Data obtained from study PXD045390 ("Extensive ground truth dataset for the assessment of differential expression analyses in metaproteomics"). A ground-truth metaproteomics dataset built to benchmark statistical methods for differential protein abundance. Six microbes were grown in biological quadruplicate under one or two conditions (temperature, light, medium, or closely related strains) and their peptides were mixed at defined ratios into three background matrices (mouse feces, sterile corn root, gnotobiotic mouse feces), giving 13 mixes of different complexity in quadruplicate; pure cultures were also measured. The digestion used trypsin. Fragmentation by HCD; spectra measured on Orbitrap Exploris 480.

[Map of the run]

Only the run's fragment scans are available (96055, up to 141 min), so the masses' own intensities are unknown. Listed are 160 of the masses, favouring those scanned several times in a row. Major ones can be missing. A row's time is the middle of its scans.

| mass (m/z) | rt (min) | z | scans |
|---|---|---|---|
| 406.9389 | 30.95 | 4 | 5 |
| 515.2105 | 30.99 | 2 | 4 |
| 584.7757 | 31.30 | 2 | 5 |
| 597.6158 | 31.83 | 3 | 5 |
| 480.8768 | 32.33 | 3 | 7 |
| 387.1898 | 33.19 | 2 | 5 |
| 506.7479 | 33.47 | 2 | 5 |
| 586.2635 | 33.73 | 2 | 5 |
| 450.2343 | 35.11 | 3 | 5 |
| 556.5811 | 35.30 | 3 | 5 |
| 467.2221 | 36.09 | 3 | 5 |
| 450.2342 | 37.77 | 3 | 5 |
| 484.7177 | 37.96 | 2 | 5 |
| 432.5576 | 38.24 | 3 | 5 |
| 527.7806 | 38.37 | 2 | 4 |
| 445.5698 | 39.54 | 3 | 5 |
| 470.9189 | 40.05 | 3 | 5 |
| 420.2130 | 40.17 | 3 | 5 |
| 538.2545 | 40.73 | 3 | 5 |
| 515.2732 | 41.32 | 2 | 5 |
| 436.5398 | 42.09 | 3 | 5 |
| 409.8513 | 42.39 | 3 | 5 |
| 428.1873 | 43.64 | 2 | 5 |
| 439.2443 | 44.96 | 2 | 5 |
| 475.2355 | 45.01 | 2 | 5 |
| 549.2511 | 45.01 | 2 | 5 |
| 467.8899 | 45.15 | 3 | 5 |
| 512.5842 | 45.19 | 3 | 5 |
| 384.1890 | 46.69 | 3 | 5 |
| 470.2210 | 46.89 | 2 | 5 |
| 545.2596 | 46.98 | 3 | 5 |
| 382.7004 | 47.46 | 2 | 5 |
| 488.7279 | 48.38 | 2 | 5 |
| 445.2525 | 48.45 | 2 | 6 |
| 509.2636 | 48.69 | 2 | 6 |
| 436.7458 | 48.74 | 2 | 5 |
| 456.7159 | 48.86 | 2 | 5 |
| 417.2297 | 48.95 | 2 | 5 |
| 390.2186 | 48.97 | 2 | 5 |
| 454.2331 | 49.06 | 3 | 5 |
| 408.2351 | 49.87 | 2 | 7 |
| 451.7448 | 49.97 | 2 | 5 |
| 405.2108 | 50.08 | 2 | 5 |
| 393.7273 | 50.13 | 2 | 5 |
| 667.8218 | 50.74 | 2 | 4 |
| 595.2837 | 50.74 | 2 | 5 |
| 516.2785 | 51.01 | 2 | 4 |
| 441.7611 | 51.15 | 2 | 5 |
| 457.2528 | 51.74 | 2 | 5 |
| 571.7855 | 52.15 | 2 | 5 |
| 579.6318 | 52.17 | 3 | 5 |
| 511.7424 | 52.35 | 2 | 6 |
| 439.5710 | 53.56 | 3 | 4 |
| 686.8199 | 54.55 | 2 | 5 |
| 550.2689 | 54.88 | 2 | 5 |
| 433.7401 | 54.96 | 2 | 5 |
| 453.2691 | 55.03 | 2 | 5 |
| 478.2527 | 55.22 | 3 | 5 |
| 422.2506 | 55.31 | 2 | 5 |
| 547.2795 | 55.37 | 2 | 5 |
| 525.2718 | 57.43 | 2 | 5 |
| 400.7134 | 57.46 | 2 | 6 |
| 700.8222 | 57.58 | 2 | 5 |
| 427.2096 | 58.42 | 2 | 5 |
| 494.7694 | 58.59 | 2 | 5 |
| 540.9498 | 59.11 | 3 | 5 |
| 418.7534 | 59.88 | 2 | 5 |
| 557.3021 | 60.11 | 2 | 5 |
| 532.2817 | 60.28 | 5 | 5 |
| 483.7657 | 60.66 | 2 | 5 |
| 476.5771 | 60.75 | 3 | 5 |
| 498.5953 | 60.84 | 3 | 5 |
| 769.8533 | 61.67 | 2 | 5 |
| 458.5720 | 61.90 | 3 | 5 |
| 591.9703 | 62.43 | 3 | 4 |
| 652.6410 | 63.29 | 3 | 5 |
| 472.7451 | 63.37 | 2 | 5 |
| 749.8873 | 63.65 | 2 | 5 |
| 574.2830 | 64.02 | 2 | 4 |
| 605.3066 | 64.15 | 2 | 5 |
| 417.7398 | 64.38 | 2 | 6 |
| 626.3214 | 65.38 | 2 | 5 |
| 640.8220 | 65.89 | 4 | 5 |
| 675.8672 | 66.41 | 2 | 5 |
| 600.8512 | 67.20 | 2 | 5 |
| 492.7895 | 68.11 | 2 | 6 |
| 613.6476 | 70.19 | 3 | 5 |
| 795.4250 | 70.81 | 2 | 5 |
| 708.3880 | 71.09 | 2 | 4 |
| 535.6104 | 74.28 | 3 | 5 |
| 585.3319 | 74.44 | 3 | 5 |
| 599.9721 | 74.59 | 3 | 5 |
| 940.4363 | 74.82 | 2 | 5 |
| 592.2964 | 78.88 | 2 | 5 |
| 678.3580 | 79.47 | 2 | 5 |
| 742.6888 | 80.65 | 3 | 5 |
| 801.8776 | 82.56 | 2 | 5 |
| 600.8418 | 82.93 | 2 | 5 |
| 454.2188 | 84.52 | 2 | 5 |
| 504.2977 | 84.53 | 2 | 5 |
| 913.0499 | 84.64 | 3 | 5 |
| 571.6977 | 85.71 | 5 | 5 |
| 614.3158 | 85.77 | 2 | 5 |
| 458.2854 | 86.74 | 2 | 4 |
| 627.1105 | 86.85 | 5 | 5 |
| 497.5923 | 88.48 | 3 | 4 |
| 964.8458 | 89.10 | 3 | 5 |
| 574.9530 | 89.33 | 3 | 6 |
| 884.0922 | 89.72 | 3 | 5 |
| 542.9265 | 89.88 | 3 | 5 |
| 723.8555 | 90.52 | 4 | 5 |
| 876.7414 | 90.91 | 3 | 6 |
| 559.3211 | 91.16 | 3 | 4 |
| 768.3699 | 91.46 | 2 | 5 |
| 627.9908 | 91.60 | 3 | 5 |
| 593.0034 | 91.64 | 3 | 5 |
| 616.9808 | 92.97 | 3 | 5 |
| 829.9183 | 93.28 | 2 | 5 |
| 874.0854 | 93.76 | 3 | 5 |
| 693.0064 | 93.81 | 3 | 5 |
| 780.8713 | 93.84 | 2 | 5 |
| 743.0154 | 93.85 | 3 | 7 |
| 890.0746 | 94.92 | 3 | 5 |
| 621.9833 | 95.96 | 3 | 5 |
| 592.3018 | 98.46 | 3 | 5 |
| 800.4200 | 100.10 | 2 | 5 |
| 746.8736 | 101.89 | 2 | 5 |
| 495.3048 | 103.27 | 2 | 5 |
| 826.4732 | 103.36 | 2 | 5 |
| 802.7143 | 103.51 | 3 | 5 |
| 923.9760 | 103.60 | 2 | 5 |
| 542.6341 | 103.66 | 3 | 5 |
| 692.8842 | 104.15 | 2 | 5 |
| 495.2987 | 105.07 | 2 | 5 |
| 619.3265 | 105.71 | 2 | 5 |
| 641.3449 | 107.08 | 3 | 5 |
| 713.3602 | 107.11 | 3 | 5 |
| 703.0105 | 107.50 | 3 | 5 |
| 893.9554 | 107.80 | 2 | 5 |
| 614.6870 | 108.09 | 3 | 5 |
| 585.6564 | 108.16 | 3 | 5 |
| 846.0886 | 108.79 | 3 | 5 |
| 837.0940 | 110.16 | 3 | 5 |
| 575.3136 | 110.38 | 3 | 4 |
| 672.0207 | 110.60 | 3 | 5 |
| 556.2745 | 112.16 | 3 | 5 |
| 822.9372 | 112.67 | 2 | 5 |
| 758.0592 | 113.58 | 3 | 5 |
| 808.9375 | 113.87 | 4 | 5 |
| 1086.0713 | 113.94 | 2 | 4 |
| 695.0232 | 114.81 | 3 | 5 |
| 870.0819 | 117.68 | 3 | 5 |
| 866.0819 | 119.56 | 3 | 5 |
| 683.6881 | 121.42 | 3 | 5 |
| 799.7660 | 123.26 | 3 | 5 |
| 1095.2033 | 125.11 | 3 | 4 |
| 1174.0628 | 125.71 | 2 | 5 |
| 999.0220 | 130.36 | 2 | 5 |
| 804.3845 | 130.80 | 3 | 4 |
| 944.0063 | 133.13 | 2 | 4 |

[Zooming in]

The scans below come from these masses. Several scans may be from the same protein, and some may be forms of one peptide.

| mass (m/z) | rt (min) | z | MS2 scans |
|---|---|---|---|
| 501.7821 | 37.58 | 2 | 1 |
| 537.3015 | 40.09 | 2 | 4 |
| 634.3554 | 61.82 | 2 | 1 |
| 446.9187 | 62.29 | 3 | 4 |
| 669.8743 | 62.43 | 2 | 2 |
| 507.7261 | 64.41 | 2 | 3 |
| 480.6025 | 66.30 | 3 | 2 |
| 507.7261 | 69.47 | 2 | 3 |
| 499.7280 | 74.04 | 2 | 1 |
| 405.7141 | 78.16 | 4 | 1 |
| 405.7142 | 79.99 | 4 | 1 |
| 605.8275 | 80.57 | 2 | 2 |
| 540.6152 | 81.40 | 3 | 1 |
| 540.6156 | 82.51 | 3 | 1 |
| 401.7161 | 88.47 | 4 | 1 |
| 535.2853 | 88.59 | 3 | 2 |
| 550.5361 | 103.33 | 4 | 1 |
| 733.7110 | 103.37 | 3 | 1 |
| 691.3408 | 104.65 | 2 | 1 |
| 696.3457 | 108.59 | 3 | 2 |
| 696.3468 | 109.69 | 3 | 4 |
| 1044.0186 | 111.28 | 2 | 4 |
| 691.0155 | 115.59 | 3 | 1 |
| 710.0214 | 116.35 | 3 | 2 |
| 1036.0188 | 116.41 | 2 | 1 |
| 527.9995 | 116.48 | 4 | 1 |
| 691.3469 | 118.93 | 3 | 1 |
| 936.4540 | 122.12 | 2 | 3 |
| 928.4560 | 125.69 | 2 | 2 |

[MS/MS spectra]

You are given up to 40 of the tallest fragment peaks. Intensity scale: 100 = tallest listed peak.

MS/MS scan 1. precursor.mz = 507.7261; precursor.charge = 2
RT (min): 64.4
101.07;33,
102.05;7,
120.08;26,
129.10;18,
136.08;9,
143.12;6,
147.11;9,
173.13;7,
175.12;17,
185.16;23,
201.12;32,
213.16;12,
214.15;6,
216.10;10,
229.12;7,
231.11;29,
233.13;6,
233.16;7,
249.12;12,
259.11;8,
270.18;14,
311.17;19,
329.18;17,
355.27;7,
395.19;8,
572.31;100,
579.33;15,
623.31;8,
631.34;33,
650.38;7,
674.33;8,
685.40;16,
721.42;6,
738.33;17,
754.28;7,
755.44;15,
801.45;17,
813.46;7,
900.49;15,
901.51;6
Assignments: 147.11 -> y1+ +K, 395.19 -> y3+ +M[+15.9949]T, 623.31 -> y5+ +DL, 738.33 -> y6+ +D, 129.10 -> y1-H2O+, 674.33 -> y6-CH4SO+, 259.11 -> b2-H2O+, 102.05 -> a1+, 249.12 -> a2+, 120.08 -> immonium F
Peptide: EFDDLM[+15.9949]TK
Confidence in the match: 99%

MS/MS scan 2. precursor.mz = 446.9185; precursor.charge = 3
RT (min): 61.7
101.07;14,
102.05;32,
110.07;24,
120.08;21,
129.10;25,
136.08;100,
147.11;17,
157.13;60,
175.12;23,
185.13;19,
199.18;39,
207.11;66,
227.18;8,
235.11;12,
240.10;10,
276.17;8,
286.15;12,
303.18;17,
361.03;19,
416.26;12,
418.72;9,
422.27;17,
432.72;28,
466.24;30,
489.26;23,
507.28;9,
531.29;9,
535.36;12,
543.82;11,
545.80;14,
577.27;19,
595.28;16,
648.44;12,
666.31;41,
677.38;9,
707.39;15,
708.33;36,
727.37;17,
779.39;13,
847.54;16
Assignments: 147.11 -> y1+ +K, 422.27 -> y3+ +FK, 535.36 -> y4+ +I, 648.44 -> y5+ +L, 847.54 -> y7+ +AQ, 235.11 -> b2+ +AY, 129.10 -> y1-H2O+, 543.82 -> y9-H2O++, 207.11 -> a2+, 101.07 -> immonium Q, 102.05 -> immonium E, 120.08 -> immonium F, 136.08 -> immonium Y
Peptide: AYEQAQLIFKK
Confidence in the match: 99%

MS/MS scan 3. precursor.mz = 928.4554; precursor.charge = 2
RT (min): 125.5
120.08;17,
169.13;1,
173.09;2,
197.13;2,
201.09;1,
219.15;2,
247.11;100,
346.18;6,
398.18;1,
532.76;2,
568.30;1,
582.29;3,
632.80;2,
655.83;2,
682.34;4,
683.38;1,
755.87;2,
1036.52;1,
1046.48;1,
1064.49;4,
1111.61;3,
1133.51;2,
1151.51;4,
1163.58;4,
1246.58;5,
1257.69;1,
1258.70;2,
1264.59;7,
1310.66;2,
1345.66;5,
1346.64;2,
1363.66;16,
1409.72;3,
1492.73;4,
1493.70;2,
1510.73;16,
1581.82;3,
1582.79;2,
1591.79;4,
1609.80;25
Assignments: 247.11 -> y2+ +PM, 346.18 -> y3+ +V, 201.09 -> b2+ +EA, 1151.51 -> b10+, 1264.59 -> b11+ +L, 632.80 -> b11++, 1363.66 -> b12+ +V, 682.34 -> b12++, 1510.73 -> b13+ +F, 755.87 -> b13++, 1609.80 -> b14+ +V, 1133.51 -> b10-H2O+, 1246.58 -> b11-H2O+, 1345.66 -> b12-H2O+, 1346.64 -> b12-NH3+, 1492.73 -> b13-H2O+, 1493.70 -> b13-NH3+, 1591.79 -> b14-H2O+, 173.09 -> a2+, 169.13 -> internal-VP-CO, 197.13 -> internal-VP, 398.18 -> internal-PWN, 120.08 -> immonium F
Peptide: EAPWNTLDHSLVFVPM
Confidence in the match: 90%

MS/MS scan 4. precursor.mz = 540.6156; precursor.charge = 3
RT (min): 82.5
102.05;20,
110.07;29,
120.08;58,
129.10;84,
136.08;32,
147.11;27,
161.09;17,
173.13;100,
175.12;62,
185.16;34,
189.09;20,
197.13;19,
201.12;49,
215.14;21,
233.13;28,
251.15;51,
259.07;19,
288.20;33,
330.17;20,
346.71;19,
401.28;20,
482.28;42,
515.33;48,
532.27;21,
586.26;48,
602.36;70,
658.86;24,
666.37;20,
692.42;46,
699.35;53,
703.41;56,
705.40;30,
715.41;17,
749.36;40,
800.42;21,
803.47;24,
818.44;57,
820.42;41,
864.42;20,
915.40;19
Assignments: 175.12 -> y1+ +R, 482.28 -> y4+ +GIH, 692.42 -> y6+ +PL, 346.71 -> y6++, 666.37 -> b6+, 233.13 -> y4-NH3++, 110.07 -> immonium H, 120.08 -> immonium F
Peptide: KVSGFFM[+15.9949]DPLGIHR
Confidence in the match: 90%
Likely also present: LHYGDLTDTSNLIR (3+, m/z 539.95): 251.15 -> b2+, 288.20 -> y2+, 401.28 -> y3+, 515.33 -> y4+, 602.36 -> y5+, 699.35 -> b6+, 703.41 -> y6+, 818.44 -> y7+

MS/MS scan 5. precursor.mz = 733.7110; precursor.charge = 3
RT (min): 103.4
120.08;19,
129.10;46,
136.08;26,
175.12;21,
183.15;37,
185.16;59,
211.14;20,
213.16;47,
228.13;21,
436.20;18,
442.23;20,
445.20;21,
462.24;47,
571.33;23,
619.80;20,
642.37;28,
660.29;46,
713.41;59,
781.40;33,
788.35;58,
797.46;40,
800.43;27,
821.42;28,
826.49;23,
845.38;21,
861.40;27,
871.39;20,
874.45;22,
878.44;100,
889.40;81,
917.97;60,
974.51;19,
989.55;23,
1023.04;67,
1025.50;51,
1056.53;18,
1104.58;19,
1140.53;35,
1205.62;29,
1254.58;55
Assignments: 462.24 -> y4+, 917.97 -> b16++, 129.10 -> y1-H2O+, 445.20 -> y4-NH3+, 989.55 -> y9-H2O+, 878.44 -> y15-H2O++, 120.08 -> immonium F
Peptide: KEAPWNTLDHSLVFVPMSK
Confidence in the match: 60%
Alternative assignments: other, probability 40%
Likely also present: ARDTTDQTPLSSVQDLTDYIAAGNKPR (4+, m/z 734.12): 175.12 -> y1+, 571.33 -> y5+, 660.29 -> b6+, 713.41 -> y7+, 788.35 -> b7+, 826.49 -> y8+, 889.40 -> b8+, 1104.58 -> y10+, 1205.62 -> y11+

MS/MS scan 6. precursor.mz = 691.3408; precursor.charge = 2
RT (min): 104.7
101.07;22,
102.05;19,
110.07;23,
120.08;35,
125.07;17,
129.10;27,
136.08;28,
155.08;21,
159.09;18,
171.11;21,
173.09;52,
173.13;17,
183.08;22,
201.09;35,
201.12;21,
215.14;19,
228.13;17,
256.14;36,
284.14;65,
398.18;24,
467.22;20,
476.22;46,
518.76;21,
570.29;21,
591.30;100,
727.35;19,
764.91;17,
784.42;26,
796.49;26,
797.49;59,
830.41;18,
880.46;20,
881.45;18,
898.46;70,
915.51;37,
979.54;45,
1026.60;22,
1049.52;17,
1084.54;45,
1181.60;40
Assignments: 570.29 -> y5+, 784.42 -> y7+ +TL, 898.46 -> y8+ +N, 1084.54 -> y9+ +W, 1181.60 -> y10+ +P, 591.30 -> y10++, 201.09 -> b2+ +EA, 183.08 -> b2-H2O+, 102.05 -> a1+, 173.09 -> a2+, 173.13 -> internal-SL-CO, 201.12 -> internal-SL, 215.14 -> internal-TL, 256.14 -> internal-PW-CO, 284.14 -> internal-PW, 398.18 -> internal-PWN, 110.07 -> immonium H, 159.09 -> immonium W
Peptide: EAPWNTLDHSLV
Confidence in the match: 90%

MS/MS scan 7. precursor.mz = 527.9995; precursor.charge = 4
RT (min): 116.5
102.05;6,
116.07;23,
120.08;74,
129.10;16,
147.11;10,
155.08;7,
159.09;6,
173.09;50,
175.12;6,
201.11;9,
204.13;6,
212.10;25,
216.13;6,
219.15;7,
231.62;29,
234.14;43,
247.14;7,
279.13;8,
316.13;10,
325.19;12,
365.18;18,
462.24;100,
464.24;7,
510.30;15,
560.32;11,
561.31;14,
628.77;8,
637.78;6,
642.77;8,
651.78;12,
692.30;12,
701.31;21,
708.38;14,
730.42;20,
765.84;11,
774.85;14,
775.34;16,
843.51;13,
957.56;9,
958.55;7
Assignments: 147.11 -> y1+ +K, 234.14 -> y2+ +S, 365.18 -> y3+ +M, 462.24 -> y4+ +P, 231.62 -> y4++, 561.31 -> y5+ +V, 708.38 -> y6+ +F, 651.78 -> b11++, 701.31 -> b12++ +V, 774.85 -> b13++ +F, 129.10 -> y1-H2O+, 216.13 -> y2-H2O+, 642.77 -> b11-H2O++, 692.30 -> b12-H2O++, 765.84 -> b13-H2O++, 219.15 -> internal-VF-CO, 247.14 -> internal-VF, 316.13 -> internal-PMS, 120.08 -> immonium F, 159.09 -> immonium W, 775.34 -> b13++ M+1
Peptide: EAPWNTLDHSLVFVPMSK and a calcium ion in place of two protons (+37.947 Da), position not fixed by the fragments
Confidence in the match: 40%
Alternative assignments: other, probability 60%

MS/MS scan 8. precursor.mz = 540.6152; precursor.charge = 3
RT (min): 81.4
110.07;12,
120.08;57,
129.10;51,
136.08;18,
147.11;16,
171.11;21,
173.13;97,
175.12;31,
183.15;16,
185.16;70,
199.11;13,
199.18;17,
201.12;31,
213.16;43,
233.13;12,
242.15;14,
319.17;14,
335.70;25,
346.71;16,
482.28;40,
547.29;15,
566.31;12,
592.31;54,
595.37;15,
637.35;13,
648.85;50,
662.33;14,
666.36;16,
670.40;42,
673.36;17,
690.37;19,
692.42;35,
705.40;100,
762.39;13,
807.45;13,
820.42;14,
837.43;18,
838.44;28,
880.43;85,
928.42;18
The same precursor as scan 4. The peaks in common include scan 4's b6+, y1+, y4+, y6+ and y6++.
Assignments: 175.12 -> y1+ +R, 482.28 -> y4+ +GIH, 595.37 -> y5+ +L, 692.42 -> y6+ +P, 346.71 -> y6++, 807.45 -> y7+ +D, 666.36 -> b6+, 928.42 -> b8+ +M[+15.9949]D, 233.13 -> y4-NH3++, 110.07 -> immonium H, 120.08 -> immonium F
Peptide: KVSGFFM[+15.9949]DPLGIHR
Confidence in the match: 90%

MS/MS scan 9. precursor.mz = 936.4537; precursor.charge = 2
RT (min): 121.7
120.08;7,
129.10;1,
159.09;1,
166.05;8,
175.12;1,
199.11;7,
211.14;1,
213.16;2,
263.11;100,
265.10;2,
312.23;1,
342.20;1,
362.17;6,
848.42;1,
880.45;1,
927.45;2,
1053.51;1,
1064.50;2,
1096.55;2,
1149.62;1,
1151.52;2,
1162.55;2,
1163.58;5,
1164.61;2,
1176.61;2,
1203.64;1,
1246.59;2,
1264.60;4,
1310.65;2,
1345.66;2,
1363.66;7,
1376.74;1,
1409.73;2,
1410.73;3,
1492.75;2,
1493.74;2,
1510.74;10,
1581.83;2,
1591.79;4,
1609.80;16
Relative to scan 3, the neutral mass is about 16.00 Da heavier. The peaks in common include scan 3's b10+, b11+, b12+, b13+ and b14+. Shifted by that mass: that scan's y2+ to 263.11, y3+ to 362.17.
Assignments: 166.05 -> y1+ +M[+15.9949], 263.11 -> y2+ +P, 362.17 -> y3+ +V, 1064.50 -> b9+, 1151.52 -> b10+ +S, 1264.60 -> b11+ +L, 1363.66 -> b12+ +V, 1510.74 -> b13+ +F, 1609.80 -> b14+ +V, 199.11 -> y2-CH4SO+, 1246.59 -> b11-H2O+, 1345.66 -> b12-H2O+, 1492.75 -> b13-H2O+, 1591.79 -> b14-H2O+, 927.45 -> parent-H2O++, 213.16 -> internal-LV, 120.08 -> immonium F, 159.09 -> immonium W, 1493.74 -> b13-H2O+ M+1
Peptide: EAPWNTLDHSLVFVPM[+15.9949]
Confidence in the match: 90%

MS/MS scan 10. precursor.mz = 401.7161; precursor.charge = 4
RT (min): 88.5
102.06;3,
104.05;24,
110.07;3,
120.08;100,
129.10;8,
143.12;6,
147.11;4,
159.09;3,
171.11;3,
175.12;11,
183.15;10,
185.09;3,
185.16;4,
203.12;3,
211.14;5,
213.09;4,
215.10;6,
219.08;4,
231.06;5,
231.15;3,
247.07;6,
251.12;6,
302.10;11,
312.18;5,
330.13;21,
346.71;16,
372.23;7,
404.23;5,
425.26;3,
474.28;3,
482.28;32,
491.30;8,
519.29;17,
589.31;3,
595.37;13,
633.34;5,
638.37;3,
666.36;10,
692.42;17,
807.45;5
Against scan 8, this peptide measures about 15.99 Da lighter. The peaks in common include scan 8's b6+, y1+, y4+, y5+, y6+, y6++ and y7+.
Assignments: 175.12 -> y1+ +R, 312.18 -> y2+ +H, 425.26 -> y3+ +I, 482.28 -> y4+ +G, 595.37 -> y5+ +L, 692.42 -> y6+ +P, 346.71 -> y6++, 807.45 -> y7+ +D, 404.23 -> y7++, 372.23 -> b4+, 519.29 -> b5+ +F, 666.36 -> b6+ +F, 211.14 -> b2-NH3+, 491.30 -> a5+, 143.12 -> internal-LG-CO, 171.11 -> internal-LG, 185.09 -> internal-DP-CO, 213.09 -> internal-DP, 219.08 -> internal-MD-CO, 247.07 -> internal-MD, 104.05 -> immonium M, 110.07 -> immonium H, 120.08 -> immonium F
Peptide: KVSGFFMDPLGIHR
Confidence in the match: 99%

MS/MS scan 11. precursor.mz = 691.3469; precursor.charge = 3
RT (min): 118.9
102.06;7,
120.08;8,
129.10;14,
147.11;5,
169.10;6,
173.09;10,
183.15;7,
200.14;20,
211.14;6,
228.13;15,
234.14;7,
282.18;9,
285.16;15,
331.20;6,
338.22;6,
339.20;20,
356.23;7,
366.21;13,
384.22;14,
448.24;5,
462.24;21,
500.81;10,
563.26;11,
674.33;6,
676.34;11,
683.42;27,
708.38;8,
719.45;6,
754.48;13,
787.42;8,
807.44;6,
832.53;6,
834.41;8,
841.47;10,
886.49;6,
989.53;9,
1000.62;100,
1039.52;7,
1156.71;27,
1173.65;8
Assignments: 147.11 -> y1+ +K, 234.14 -> y2+ +S, 462.24 -> y4+ +PM, 708.38 -> y6+ +FV, 807.44 -> y7+ +V, 129.10 -> y1-H2O+, 102.06 -> a1+, 173.09 -> a2+, 120.08 -> immonium F
Peptide: EAPWNTLDHSLVFVPMSK via the M+1 peak
Confidence in the match: 65%
Alternative assignments: EAPWN[+0.9840]TLDHSLVFVPMSK, probability 20%; other, probability 15%

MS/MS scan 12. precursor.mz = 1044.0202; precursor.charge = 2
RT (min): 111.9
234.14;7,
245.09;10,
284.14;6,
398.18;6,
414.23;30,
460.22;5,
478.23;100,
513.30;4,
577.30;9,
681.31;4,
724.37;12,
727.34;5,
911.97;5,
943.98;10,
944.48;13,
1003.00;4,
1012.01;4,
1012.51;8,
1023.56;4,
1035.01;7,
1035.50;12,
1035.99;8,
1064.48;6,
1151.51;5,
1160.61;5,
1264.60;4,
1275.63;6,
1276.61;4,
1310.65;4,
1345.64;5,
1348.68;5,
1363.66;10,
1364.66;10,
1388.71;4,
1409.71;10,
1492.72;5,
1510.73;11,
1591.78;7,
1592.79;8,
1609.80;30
Relative to scan 9, this peptide measures about 215.13 Da heavier. The peaks in common include that scan's b9+, b10+, b11+, b12+, b13+ and b14+. Moved by the same mass: that scan's y2+ to 478.23 (y4+ here), y3+ to 577.30 (y5+ here).
Assignments: 234.14 -> y2+ +SK, 478.23 -> y4+ +PM[+15.9949], 577.30 -> y5+ +V, 724.37 -> y6+ +F, 1023.56 -> y9+ +SLV, 1160.61 -> y10+ +H, 1275.63 -> y11+ +D, 1388.71 -> y12+ +L, 943.98 -> y16++, 1064.48 -> b9+, 1151.51 -> b10+ +S, 1264.60 -> b11+ +L, 1363.66 -> b12+ +V, 1510.73 -> b13+ +F, 1609.80 -> b14+ +V, 414.23 -> y4-CH4SO+, 460.22 -> y4-H2O+, 911.97 -> y16-CH4SO++, 681.31 -> b6-H2O+, 1345.64 -> b12-H2O+, 1492.72 -> b13-H2O+, 1591.78 -> b14-H2O+, 1592.79 -> b14-NH3+, 1012.01 -> parent-CH4SO++, 1035.01 -> parent-H2O++, 1035.50 -> parent-NH3++, 245.09 -> internal-PM[+15.9949], 398.18 -> internal-PWN, 727.34 -> internal-PWNTLD, 944.48 -> y16++ M+1, 1012.51 -> parent-CH4SO++ M+1, 1364.66 -> b12+ M+1
Peptide: EAPWNTLDHSLVFVPM[+15.9949]SK
Confidence in the match: 99%

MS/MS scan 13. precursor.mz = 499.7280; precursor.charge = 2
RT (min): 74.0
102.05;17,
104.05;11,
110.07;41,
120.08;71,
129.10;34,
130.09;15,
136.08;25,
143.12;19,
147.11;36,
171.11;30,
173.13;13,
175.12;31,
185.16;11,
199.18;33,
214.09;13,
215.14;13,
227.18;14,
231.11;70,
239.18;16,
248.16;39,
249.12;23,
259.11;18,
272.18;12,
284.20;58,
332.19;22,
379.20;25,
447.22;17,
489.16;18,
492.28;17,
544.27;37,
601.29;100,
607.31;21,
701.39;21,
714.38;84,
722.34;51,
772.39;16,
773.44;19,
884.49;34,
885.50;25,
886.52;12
Compared with scan 1, this peptide measures about 16.00 Da lighter. Recurring here: scan 1's y1+. Shifted by that mass: scan 1's y3+ to 379.20, y5+ to 607.31, y6+ to 722.34.
Assignments: 147.11 -> y1+ +K, 248.16 -> y2+ +T, 379.20 -> y3+ +M, 492.28 -> y4+ +L, 607.31 -> y5+ +D, 722.34 -> y6+ +D, 129.10 -> y1-H2O+, 130.09 -> y1-NH3+, 259.11 -> b2-H2O+, 489.16 -> b4-H2O+, 102.05 -> a1+, 249.12 -> a2+, 104.05 -> immonium M, 120.08 -> immonium F
Peptide: EFDDLMTK
Confidence in the match: 99%

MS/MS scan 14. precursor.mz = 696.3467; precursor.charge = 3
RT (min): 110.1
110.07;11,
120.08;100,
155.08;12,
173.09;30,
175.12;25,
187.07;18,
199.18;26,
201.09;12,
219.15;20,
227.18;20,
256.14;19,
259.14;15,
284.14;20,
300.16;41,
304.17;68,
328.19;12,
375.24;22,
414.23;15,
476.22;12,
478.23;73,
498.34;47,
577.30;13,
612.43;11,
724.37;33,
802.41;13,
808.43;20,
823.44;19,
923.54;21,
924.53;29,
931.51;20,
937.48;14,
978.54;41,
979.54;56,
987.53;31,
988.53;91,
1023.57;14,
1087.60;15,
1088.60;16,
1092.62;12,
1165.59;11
Same neutral mass as scan 12, at another charge, but 2 min earlier. Recurring here: that scan's y4+, y5+ and y6+.
Assignments: 478.23 -> y4+, 577.30 -> y5+ +V, 724.37 -> y6+ +F, 823.44 -> y7+ +V, 802.41 -> y14++, 201.09 -> b2+ +EA, 414.23 -> y4-CH4SO+, 173.09 -> a2+, 110.07 -> immonium H, 120.08 -> immonium F
Peptide: EAPWNTLDHSLVFVPM[+15.9949]SK
Confidence in the match: 90%

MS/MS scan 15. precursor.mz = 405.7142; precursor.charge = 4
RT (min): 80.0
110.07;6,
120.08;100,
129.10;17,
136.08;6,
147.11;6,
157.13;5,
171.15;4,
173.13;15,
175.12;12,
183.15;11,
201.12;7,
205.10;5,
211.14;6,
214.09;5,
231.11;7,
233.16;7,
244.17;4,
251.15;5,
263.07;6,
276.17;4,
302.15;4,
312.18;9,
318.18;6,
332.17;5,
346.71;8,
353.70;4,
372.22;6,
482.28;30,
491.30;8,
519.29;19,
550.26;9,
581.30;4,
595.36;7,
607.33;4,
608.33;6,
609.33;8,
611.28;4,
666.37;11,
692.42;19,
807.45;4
The same neutral mass as scan 4, in a different charge state, but 3 min earlier. Recurring here: scan 4's b6+, y1+, y4+, y6+ and y6++.
Assignments: 175.12 -> y1+ +R, 312.18 -> y2+ +H, 482.28 -> y4+ +GI, 595.36 -> y5+ +L, 692.42 -> y6+ +P, 346.71 -> y6++, 807.45 -> y7+ +D, 372.22 -> b4+, 519.29 -> b5+ +F, 666.37 -> b6+ +F, 211.14 -> b2-NH3+, 251.15 -> b5-H2O++, 491.30 -> a5+, 205.10 -> internal-GF, 263.07 -> internal-M[+15.9949]D, 110.07 -> immonium H, 120.08 -> immonium F
Peptide: KVSGFFM[+15.9949]DPLGIHR
Confidence in the match: 99%

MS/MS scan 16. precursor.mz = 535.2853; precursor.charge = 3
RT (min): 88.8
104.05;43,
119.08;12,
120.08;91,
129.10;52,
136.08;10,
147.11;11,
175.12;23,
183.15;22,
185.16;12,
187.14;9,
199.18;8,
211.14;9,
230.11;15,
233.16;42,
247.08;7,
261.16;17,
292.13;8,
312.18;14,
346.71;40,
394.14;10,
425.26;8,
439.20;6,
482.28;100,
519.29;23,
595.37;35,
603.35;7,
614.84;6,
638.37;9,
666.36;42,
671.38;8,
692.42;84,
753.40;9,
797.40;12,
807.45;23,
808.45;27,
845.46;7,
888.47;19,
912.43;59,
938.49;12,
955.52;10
The same neutral mass as scan 10, at another charge and at about the same time. The peaks in common include scan 10's y1+, y2+, y3+, y4+, y5+, y6+, y6++ and y7+.
Assignments: 175.12 -> y1+ +R, 312.18 -> y2+ +H, 425.26 -> y3+ +I, 482.28 -> y4+ +G, 595.37 -> y5+ +L, 692.42 -> y6+ +P, 346.71 -> y6++, 807.45 -> y7+ +D, 938.49 -> y8+ +M, 519.29 -> b5+, 666.36 -> b6+ +F, 797.40 -> b7+ +M, 912.43 -> b8+ +D, 211.14 -> b2-NH3+, 638.37 -> a6+, 247.08 -> internal-MD, 292.13 -> internal-SGF, 394.14 -> internal-FMD, 439.20 -> internal-SGFF, 104.05 -> immonium M, 120.08 -> immonium F
Peptide: KVSGFFMDPLGIHR
Confidence in the match: 99%

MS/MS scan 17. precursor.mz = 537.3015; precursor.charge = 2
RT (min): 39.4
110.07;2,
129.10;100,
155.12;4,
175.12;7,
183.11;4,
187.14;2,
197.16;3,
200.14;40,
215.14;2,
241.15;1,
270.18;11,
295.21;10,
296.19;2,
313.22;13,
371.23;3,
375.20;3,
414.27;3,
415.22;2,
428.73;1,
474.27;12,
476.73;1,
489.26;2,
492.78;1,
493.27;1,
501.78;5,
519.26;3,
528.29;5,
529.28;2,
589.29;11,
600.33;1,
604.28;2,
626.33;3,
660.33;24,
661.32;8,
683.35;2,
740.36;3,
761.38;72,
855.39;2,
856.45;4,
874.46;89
Assignments: 175.12 -> y1+ +R, 375.20 -> y3+ +AE, 474.27 -> y4+ +V, 589.29 -> y5+ +D, 660.33 -> y6+ +A, 761.38 -> y7+ +T, 874.46 -> y8+ +L, 501.78 -> y9++ +K, 200.14 -> b2+ +AK, 313.22 -> b3+ +L, 414.27 -> b4+ +T, 600.33 -> b6+ +AD, 856.45 -> y8-H2O+, 428.73 -> y8-H2O++, 492.78 -> y9-H2O++, 493.27 -> y9-NH3++, 183.11 -> b2-NH3+, 295.21 -> b3-H2O+, 528.29 -> parent-H2O++, 187.14 -> internal-LT-CO, 215.14 -> internal-LT
Peptide: AKLTADVAER
Confidence in the match: 99%

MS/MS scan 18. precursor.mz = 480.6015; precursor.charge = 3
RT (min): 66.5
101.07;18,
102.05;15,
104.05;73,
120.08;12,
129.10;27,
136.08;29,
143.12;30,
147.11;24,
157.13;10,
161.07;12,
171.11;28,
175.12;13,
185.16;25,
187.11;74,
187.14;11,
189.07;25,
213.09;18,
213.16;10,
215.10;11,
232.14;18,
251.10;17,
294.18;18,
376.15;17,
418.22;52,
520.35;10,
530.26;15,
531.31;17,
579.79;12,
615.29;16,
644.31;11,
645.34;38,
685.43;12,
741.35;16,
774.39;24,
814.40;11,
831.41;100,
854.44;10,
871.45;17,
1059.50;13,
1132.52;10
Assignments: 147.11 -> y1+ +K, 294.18 -> y2+ +F, 520.35 -> y4+ +LI, 129.10 -> y1-H2O+, 774.39 -> b7-H2O+, 101.07 -> immonium Q, 102.05 -> immonium E, 120.08 -> immonium F, 136.08 -> immonium Y
Peptide: TKAYEQAQLIFK
Confidence in the match: 90%

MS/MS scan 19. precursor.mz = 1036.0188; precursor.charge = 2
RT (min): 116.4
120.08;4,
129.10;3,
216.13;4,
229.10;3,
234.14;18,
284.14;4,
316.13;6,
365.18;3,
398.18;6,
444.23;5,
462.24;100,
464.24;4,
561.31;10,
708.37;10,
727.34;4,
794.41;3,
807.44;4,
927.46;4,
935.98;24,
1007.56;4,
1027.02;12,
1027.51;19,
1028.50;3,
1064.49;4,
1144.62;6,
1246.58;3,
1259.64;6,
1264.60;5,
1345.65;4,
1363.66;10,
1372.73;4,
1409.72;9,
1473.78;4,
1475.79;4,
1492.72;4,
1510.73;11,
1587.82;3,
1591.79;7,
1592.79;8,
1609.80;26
Relative to scan 14, this peptide measures about 16.00 Da lighter. Shifted by that mass, divided by the ion's charge: that scan's y4+ to 462.24, y5+ to 561.31, y6+ to 708.37, y7+ to 807.44, y14++ to 794.41.
Assignments: 234.14 -> y2+ +SK, 365.18 -> y3+ +M, 462.24 -> y4+ +P, 561.31 -> y5+ +V, 708.37 -> y6+ +F, 807.44 -> y7+ +V, 1007.56 -> y9+ +SL, 1144.62 -> y10+ +H, 1259.64 -> y11+ +D, 1372.73 -> y12+ +L, 1473.78 -> y13+ +T, 1587.82 -> y14+ +N, 794.41 -> y14++, 935.98 -> y16++ +PW, 1064.49 -> b9+, 1264.60 -> b11+ +SL, 1363.66 -> b12+ +V, 1510.73 -> b13+ +F, 1609.80 -> b14+ +V, 129.10 -> y1-H2O+, 216.13 -> y2-H2O+, 444.23 -> y4-H2O+, 927.46 -> y16-NH3++, 1246.58 -> b11-H2O+, 1345.65 -> b12-H2O+, 1492.72 -> b13-H2O+, 1591.79 -> b14-H2O+, 1027.02 -> parent-H2O++, 1027.51 -> parent-NH3++, 229.10 -> internal-PM, 284.14 -> internal-PW, 316.13 -> internal-PMS, 398.18 -> internal-PWN, 727.34 -> internal-PWNTLD, 120.08 -> immonium F, 1592.79 -> b14-H2O+ M+1
Peptide: EAPWNTLDHSLVFVPMSK
Confidence in the match: 99%

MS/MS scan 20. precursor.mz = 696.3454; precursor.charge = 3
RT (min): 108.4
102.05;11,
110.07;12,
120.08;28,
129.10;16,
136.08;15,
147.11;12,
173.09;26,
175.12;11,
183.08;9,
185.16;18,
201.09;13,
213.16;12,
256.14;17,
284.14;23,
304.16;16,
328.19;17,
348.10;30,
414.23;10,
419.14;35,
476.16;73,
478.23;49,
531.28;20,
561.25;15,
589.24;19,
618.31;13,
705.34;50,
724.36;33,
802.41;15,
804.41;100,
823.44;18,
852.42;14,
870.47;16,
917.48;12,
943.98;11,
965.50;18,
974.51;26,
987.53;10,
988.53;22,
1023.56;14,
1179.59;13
The same precursor as scan 14, but 2 min earlier. The peaks in common include scan 14's b2+, y4+, y6+, y7+ and y14++.
Assignments: 147.11 -> y1+ +K, 478.23 -> y4+ +PM[+15.9949]S, 724.36 -> y6+ +FV, 823.44 -> y7+ +V, 1023.56 -> y9+ +SL, 802.41 -> y14++, 943.98 -> y16++ +PW, 201.09 -> b2+ +EA, 129.10 -> y1-H2O+, 414.23 -> y4-CH4SO+, 183.08 -> b2-H2O+, 102.05 -> a1+, 173.09 -> a2+, 110.07 -> immonium H, 120.08 -> immonium F
Peptide: EAPWNTLDHSLVFVPM[+15.9949]SK
Confidence in the match: 90%

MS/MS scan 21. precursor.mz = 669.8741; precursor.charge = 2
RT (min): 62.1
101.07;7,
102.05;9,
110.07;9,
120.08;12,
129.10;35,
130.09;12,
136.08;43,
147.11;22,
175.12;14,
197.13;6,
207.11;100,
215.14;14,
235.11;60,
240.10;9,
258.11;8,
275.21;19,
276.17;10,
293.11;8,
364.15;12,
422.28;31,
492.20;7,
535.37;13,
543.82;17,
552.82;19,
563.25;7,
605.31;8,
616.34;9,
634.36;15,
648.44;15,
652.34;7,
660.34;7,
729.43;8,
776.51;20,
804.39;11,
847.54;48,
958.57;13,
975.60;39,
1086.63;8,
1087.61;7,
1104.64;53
Same neutral mass as scan 2, in a different charge state and at about the same time. Recurring here: scan 2's b2+, y1+, y3+, y5+ and y7+.
Assignments: 147.11 -> y1+ +K, 275.21 -> y2+ +K, 422.28 -> y3+ +F, 648.44 -> y5+ +LI, 776.51 -> y6+ +Q, 847.54 -> y7+ +A, 975.60 -> y8+ +Q, 1104.64 -> y9+ +E, 552.82 -> y9++, 634.36 -> y10++ +Y, 235.11 -> b2+ +AY, 364.15 -> b3+ +E, 492.20 -> b4+ +Q, 563.25 -> b5+ +A, 804.39 -> b7+ +QL, 129.10 -> y1-H2O+, 130.09 -> y1-NH3+, 958.57 -> y8-NH3+, 1086.63 -> y9-H2O+, 1087.61 -> y9-NH3+, 543.82 -> y9-H2O++, 207.11 -> a2+, 240.10 -> internal-EQ-H2O, 258.11 -> internal-EQ, 276.17 -> internal-FK, 293.11 -> internal-YE, 101.07 -> immonium Q, 102.05 -> immonium E, 120.08 -> immonium F, 136.08 -> immonium Y
Peptide: AYEQAQLIFKK
Confidence in the match: 99%

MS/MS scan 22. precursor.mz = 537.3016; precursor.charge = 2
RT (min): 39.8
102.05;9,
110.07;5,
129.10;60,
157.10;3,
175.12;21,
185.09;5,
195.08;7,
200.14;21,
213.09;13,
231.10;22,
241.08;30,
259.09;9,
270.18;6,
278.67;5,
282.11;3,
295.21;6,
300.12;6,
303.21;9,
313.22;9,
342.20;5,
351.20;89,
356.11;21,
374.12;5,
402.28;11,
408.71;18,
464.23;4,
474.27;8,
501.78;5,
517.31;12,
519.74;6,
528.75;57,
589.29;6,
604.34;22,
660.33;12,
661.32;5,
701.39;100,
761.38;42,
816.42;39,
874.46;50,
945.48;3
The same precursor as scan 17 and at about the same time. Shared peaks include that scan's b3+, y1+, y4+, y5+, y6+, y7+, y8+ and y9++.
Assignments: 175.12 -> y1+ +R, 474.27 -> y4+ +VAE, 589.29 -> y5+ +D, 660.33 -> y6+ +A, 761.38 -> y7+ +T, 874.46 -> y8+ +L, 501.78 -> y9++ +K, 200.14 -> b2+ +AK, 313.22 -> b3+ +L, 295.21 -> b3-H2O+, 102.05 -> immonium E
Peptide: AKLTADVAER
Confidence in the match: 99%

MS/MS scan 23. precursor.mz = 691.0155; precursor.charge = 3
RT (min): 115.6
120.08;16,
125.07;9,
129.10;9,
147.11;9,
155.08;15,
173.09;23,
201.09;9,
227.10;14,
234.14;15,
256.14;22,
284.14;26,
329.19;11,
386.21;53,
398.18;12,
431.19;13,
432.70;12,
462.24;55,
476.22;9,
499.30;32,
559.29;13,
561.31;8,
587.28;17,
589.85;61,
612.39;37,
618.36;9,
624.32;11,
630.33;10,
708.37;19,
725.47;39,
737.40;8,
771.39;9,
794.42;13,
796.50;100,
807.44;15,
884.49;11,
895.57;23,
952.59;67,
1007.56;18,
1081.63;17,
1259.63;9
Same neutral mass as scan 19, at another charge. Recurring here: that scan's y2+, y4+, y5+, y6+, y7+, y9+, y11+ and y14++.
Assignments: 147.11 -> y1+ +K, 234.14 -> y2+ +S, 462.24 -> y4+ +PM, 561.31 -> y5+ +V, 708.37 -> y6+ +F, 807.44 -> y7+ +V, 1007.56 -> y9+ +SL, 1259.63 -> y11+ +DH, 630.33 -> y11++, 794.42 -> y14++ +NTL, 624.32 -> y16+++ +PW, 201.09 -> b2+ +EA, 129.10 -> y1-H2O+, 173.09 -> a2+, 398.18 -> internal-PWN, 120.08 -> immonium F
Peptide: EAPWNTLDHSLVFVPMSK
Confidence in the match: 99%
Likely also present: FGPEGVALLLGPGR (2+, m/z 691.89): 329.19 -> y3+, 386.21 -> y4+, 431.19 -> b4+, 499.30 -> y5+, 587.28 -> b6+, 612.39 -> y6+, 725.47 -> y7+, 796.50 -> y8+, 884.49 -> b9+, 895.57 -> y9+, 952.59 -> y10+, 1081.63 -> y11+

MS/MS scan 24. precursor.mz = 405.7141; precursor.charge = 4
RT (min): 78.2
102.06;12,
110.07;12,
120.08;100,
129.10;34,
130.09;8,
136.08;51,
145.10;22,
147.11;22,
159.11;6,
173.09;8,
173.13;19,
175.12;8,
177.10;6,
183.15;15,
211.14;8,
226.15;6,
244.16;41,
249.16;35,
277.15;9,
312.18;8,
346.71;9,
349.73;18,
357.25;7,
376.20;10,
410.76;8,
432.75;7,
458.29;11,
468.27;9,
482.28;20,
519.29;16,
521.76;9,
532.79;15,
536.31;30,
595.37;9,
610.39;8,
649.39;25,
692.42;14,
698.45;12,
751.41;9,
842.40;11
The same precursor as scan 15, but 2 min earlier. Shared peaks include that scan's b5+, y1+, y2+, y4+, y5+, y6+ and y6++.
Assignments: 175.12 -> y1+ +R, 312.18 -> y2+ +H, 482.28 -> y4+ +GI, 595.37 -> y5+ +L, 692.42 -> y6+ +P, 346.71 -> y6++, 519.29 -> b5+, 211.14 -> b2-NH3+, 110.07 -> immonium H, 120.08 -> immonium F
Peptide: KVSGFFM[+15.9949]DPLGIHR
Confidence in the match: 90%

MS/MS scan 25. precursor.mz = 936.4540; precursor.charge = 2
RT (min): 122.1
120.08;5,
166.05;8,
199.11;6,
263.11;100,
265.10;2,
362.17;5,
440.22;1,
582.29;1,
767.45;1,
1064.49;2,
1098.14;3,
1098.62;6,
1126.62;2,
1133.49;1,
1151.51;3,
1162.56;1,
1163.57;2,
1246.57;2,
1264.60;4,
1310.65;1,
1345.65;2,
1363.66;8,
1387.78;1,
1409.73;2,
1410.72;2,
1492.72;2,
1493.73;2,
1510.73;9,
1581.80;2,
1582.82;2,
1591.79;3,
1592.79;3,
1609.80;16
The same precursor as scan 9 and at about the same time. The peaks in common include scan 9's b10+, b11+, b12+, b13+, b14+, y1+, y2+ and y3+.
Assignments: 166.05 -> y1+ +M[+15.9949], 263.11 -> y2+ +P, 362.17 -> y3+ +V, 1064.49 -> b9+, 1151.51 -> b10+ +S, 1264.60 -> b11+ +L, 1363.66 -> b12+ +V, 1510.73 -> b13+ +F, 1609.80 -> b14+ +V, 199.11 -> y2-CH4SO+, 1133.49 -> b10-H2O+, 1345.65 -> b12-H2O+, 1492.72 -> b13-H2O+, 1591.79 -> b14-H2O+, 120.08 -> immonium F, 1493.73 -> b13-H2O+ M+1, 1592.79 -> b14-H2O+ M+1
Peptide: EAPWNTLDHSLVFVPM[+15.9949]
Confidence in the match: 90%

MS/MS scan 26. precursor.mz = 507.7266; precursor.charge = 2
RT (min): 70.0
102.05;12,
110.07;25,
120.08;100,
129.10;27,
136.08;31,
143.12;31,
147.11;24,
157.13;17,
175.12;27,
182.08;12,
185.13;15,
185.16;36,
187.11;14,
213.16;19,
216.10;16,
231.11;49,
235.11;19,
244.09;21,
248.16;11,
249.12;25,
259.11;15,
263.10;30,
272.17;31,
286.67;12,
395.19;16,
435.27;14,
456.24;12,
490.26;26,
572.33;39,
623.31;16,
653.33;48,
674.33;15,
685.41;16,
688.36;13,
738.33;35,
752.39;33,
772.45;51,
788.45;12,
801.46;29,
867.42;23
The same precursor as scan 1, but 6 min later. Shared peaks include that scan's y1+, y3+, y5+ and y6+.
Assignments: 147.11 -> y1+ +K, 248.16 -> y2+ +T, 395.19 -> y3+ +M[+15.9949], 623.31 -> y5+ +DL, 738.33 -> y6+ +D, 129.10 -> y1-H2O+, 674.33 -> y6-CH4SO+, 259.11 -> b2-H2O+, 102.05 -> a1+, 249.12 -> a2+, 120.08 -> immonium F
Peptide: EFDDLM[+15.9949]TK
Confidence in the match: 99%
Likely also present: FDVYEVSR (2+, m/z 507.75): 175.12 -> y1+, 263.10 -> b2+, 490.26 -> y4+, 653.33 -> y5+, 752.39 -> y6+, 867.42 -> y7+

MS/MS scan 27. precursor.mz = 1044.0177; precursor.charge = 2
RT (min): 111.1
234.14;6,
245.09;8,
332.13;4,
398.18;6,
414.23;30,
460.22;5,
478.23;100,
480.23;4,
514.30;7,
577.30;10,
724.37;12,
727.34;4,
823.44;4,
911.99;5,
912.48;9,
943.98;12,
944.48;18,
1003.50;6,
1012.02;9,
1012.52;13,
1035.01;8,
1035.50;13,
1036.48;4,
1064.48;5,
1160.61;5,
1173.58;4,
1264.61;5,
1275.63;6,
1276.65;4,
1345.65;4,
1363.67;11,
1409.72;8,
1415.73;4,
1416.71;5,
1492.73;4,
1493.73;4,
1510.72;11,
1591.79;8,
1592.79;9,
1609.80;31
Same neutral mass as scan 14, in a different charge state. Recurring here: that scan's y4+, y5+, y6+ and y7+.
Assignments: 234.14 -> y2+ +SK, 478.23 -> y4+ +PM[+15.9949], 577.30 -> y5+ +V, 724.37 -> y6+ +F, 823.44 -> y7+ +V, 1160.61 -> y10+ +HSL, 1275.63 -> y11+ +D, 943.98 -> y16++, 1064.48 -> b9+, 1264.61 -> b11+ +SL, 1363.67 -> b12+ +V, 1510.72 -> b13+ +F, 1609.80 -> b14+ +V, 414.23 -> y4-CH4SO+, 460.22 -> y4-H2O+, 1345.65 -> b12-H2O+, 1492.73 -> b13-H2O+, 1591.79 -> b14-H2O+, 1036.48 -> a9+, 1012.02 -> parent-CH4SO++, 1035.01 -> parent-H2O++, 1035.50 -> parent-NH3++, 245.09 -> internal-PM[+15.9949], 332.13 -> internal-PM[+15.9949]S, 398.18 -> internal-PWN, 727.34 -> internal-PWNTLD, 944.48 -> y16++ M+1, 1012.52 -> parent-CH4SO++ M+1, 1493.73 -> b13-H2O+ M+1, 1592.79 -> b14-H2O+ M+1
Peptide: EAPWNTLDHSLVFVPM[+15.9949]SK
Confidence in the match: 99%

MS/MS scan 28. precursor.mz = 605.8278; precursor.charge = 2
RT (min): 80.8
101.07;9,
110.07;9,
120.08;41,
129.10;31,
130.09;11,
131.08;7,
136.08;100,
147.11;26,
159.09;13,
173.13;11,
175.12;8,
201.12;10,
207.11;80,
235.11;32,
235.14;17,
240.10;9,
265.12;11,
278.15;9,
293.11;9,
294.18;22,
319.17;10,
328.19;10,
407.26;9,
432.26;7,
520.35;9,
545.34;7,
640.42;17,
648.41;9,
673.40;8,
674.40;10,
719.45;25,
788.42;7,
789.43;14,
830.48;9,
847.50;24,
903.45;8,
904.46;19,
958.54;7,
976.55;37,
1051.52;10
Relative to scan 21, the neutral mass is about 128.09 Da lighter. The peaks in common include that scan's b2+ and y1+. Moved by the same mass: scan 21's y3+ to 294.18 (y2+ here), y5+ to 520.35 (y4+ here), y6+ to 648.41 (y5+ here), y7+ to 719.45 (y6+ here), y8+ to 847.50 (y7+ here).
Assignments: 147.11 -> y1+ +K, 294.18 -> y2+ +F, 407.26 -> y3+ +I, 520.35 -> y4+ +L, 648.41 -> y5+ +Q, 719.45 -> y6+ +A, 847.50 -> y7+ +Q, 976.55 -> y8+ +E, 235.11 -> b2+ +AY, 129.10 -> y1-H2O+, 130.09 -> y1-NH3+, 830.48 -> y7-NH3+, 958.54 -> y8-H2O+, 207.11 -> a2+, 265.12 -> internal-YE-CO, 293.11 -> internal-YE, 101.07 -> immonium Q, 120.08 -> immonium F, 136.08 -> immonium Y
Peptide: AYEQAQLIFK
Confidence in the match: 99%
Likely also present: GTFDDGALLGSR (2+, m/z 604.80): 175.12 -> y1+, 319.17 -> y3+, 432.26 -> y4+, 545.34 -> y5+, 673.40 -> y7+, 788.42 -> y8+, 903.45 -> y9+

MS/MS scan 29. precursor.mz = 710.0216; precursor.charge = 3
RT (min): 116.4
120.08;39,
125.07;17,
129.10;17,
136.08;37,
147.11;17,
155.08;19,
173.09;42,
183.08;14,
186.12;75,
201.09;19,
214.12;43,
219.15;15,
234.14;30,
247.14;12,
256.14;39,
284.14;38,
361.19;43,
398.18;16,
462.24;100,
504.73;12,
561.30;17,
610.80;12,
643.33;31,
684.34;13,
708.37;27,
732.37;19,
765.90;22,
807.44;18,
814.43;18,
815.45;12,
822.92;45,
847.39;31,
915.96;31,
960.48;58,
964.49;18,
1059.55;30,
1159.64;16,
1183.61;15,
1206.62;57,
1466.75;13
Against scan 23, the neutral mass is about 57.02 Da heavier. Recurring here: scan 23's b2+, y1+, y2+, y4+, y6+ and y7+. Moved by the same mass, divided by the ion's charge: that scan's y14++ to 822.92, y16+++ to 643.33.
Assignments: 147.11 -> y1+ +K, 234.14 -> y2+ +S, 462.24 -> y4+ +PM, 708.37 -> y6+ +FV, 807.44 -> y7+ +V, 765.90 -> y13++, 822.92 -> y14++ +N, 915.96 -> y15++ +W, 964.49 -> y16++ +P, 643.33 -> y16+++, 201.09 -> b2+ +EA, 129.10 -> y1-H2O+, 183.08 -> b2-H2O+, 173.09 -> a2+, 398.18 -> internal-PWN, 120.08 -> immonium F
Peptide: EAPWNTLDH[+57.0215]SLVFVPMSK
Confidence in the match: 65%
Alternative assignments: other, probability 35%

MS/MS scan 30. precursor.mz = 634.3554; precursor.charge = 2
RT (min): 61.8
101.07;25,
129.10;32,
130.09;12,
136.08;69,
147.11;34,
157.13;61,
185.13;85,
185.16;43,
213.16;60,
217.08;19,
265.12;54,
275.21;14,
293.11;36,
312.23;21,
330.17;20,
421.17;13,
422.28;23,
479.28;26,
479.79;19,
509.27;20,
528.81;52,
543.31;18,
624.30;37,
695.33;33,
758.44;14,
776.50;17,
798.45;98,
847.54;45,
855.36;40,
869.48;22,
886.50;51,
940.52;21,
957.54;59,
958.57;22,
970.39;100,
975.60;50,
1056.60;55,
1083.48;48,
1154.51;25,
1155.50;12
Against scan 21, this peptide measures about 71.04 Da lighter. Recurring here: that scan's y1+, y2+, y3+, y6+, y7+ and y8+. Shifted by that mass: scan 21's b3+ to 293.11 (b2+ here), b4+ to 421.17 (b3+ here).
Assignments: 147.11 -> y1+ +K, 275.21 -> y2+ +K, 422.28 -> y3+ +F, 776.50 -> y6+ +QLI, 847.54 -> y7+ +A, 975.60 -> y8+ +Q, 293.11 -> b2+ +YE, 421.17 -> b3+ +Q, 129.10 -> y1-H2O+, 130.09 -> y1-NH3+, 958.57 -> y8-NH3+, 479.79 -> y8-NH3++, 265.12 -> a2+, 101.07 -> immonium Q, 136.08 -> immonium Y
Peptide: YEQAQLIFKK
Confidence in the match: 99%

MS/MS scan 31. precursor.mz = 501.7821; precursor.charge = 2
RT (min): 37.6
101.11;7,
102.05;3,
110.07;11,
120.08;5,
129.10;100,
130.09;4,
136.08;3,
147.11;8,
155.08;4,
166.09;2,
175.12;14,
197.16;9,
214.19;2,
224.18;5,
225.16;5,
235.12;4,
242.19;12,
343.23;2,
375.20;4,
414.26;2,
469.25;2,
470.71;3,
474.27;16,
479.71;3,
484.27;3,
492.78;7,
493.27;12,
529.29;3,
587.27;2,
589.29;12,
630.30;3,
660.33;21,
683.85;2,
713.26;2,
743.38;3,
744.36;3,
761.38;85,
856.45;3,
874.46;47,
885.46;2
Relative to scan 17, the neutral mass is about 71.04 Da lighter. The peaks in common include that scan's y1+, y3+, y4+, y5+, y6+, y7+ and y8+. Shifted by that mass: scan 17's b3+ to 242.19 (b2+ here), b4+ to 343.23 (b3+ here), b6+ to 529.29 (b5+ here).
Assignments: 175.12 -> y1+ +R, 375.20 -> y3+ +AE, 474.27 -> y4+ +V, 589.29 -> y5+ +D, 660.33 -> y6+ +A, 761.38 -> y7+ +T, 874.46 -> y8+ +L, 242.19 -> b2+ +KL, 343.23 -> b3+ +T, 529.29 -> b5+ +AD, 744.36 -> y7-NH3+, 856.45 -> y8-H2O+, 224.18 -> b2-H2O+, 225.16 -> b2-NH3+, 101.11 -> a1+, 214.19 -> a2+, 492.78 -> parent-H2O++, 493.27 -> parent-NH3++, 102.05 -> immonium E
Peptide: KLTADVAER
Confidence in the match: 99%

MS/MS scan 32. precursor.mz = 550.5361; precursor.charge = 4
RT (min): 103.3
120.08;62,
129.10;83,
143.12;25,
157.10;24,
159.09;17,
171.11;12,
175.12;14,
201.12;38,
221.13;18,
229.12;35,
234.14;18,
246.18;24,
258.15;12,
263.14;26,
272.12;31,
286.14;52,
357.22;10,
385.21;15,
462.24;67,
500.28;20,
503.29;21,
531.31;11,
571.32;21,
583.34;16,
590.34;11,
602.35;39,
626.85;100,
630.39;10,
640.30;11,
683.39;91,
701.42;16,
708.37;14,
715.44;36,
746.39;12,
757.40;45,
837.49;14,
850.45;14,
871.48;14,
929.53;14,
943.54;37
Compared with scan 23, this peptide measures about 128.09 Da heavier. Shared peaks include scan 23's y2+, y4+ and y6+.
Assignments: 234.14 -> y2+ +SK, 462.24 -> y4+ +PM, 708.37 -> y6+ +FV, 258.15 -> b2+ +KE, 640.30 -> b11++, 746.39 -> b13++ +LV, 129.10 -> y1-H2O+, 120.08 -> immonium F, 159.09 -> immonium W
Peptide: KEAPWNTLDHSLVFVPMSK
Confidence in the match: 90%

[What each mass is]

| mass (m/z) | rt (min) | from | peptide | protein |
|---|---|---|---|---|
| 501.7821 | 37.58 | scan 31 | KLTADVAER | dppA |
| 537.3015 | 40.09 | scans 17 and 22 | AKLTADVAER | dppA |
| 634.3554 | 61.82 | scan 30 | YEQAQLIFKK | dppA |
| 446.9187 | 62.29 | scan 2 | AYEQAQLIFKK | dppA |
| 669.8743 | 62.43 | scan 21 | AYEQAQLIFKK | dppA |
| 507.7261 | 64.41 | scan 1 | EFDDLM[+15.9949]TK | dppA |
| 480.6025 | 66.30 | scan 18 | TKAYEQAQLIFK | dppA |
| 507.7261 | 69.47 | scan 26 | EFDDLM[+15.9949]TK | dppA |
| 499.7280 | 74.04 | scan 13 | EFDDLMTK | dppA |
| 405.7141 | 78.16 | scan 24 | KVSGFFM[+15.9949]DPLGIHR | dppA |
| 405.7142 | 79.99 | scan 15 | KVSGFFM[+15.9949]DPLGIHR | dppA |
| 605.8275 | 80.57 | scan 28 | AYEQAQLIFK | dppA |
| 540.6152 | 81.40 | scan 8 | KVSGFFM[+15.9949]DPLGIHR | dppA |
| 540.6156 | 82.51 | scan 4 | KVSGFFM[+15.9949]DPLGIHR | dppA |
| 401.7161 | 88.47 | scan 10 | KVSGFFMDPLGIHR | dppA |
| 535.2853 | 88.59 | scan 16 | KVSGFFMDPLGIHR | dppA |
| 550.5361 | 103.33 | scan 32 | KEAPWNTLDHSLVFVPMSK | dppA |
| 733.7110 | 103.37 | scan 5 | KEAPWNTLDHSLVFVPMSK (uncertain) | dppA, if the peptide is right |
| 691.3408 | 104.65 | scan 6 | EAPWNTLDHSLV | dppA |
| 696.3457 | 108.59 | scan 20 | EAPWNTLDHSLVFVPM[+15.9949]SK | dppA |
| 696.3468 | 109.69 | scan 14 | EAPWNTLDHSLVFVPM[+15.9949]SK | dppA |
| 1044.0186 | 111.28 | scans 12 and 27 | EAPWNTLDHSLVFVPM[+15.9949]SK | dppA |
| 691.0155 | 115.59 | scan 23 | EAPWNTLDHSLVFVPMSK | dppA |
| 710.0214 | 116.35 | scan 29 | EAPWNTLDH[+57.0215]SLVFVPMSK (uncertain) | dppA, if the peptide is right |
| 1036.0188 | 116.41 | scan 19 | EAPWNTLDHSLVFVPMSK | dppA |
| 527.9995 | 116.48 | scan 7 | EAPWNTLDHSLVFVPMSK and a calcium ion in place of two protons (+37.947 Da), position not fixed by the fragments (only a guess) | dppA, if the peptide is right |
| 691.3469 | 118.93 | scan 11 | EAPWNTLDHSLVFVPMSK via the M+1 peak (uncertain) | dppA |
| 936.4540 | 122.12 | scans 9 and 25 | EAPWNTLDHSLVFVPM[+15.9949] | dppA |
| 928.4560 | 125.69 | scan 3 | EAPWNTLDHSLVFVPM | dppA |

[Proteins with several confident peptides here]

- Scans 1, 2, 3, 4, 6, 8, 9, 10, 11, 12, 13, 14, 15, 16, 17, 18, 19, 20, 21, 22, 23, 24, 25, 26, 27, 28, 30, 31 and 32: 12 peptides of Dipeptide binding component of ABC transporter (dppA, Q1ML81, Rhizobium johnstonii). These scans cover residues 461-523 of its 531 residues. Scans 5, 7 and 29 may belong here too.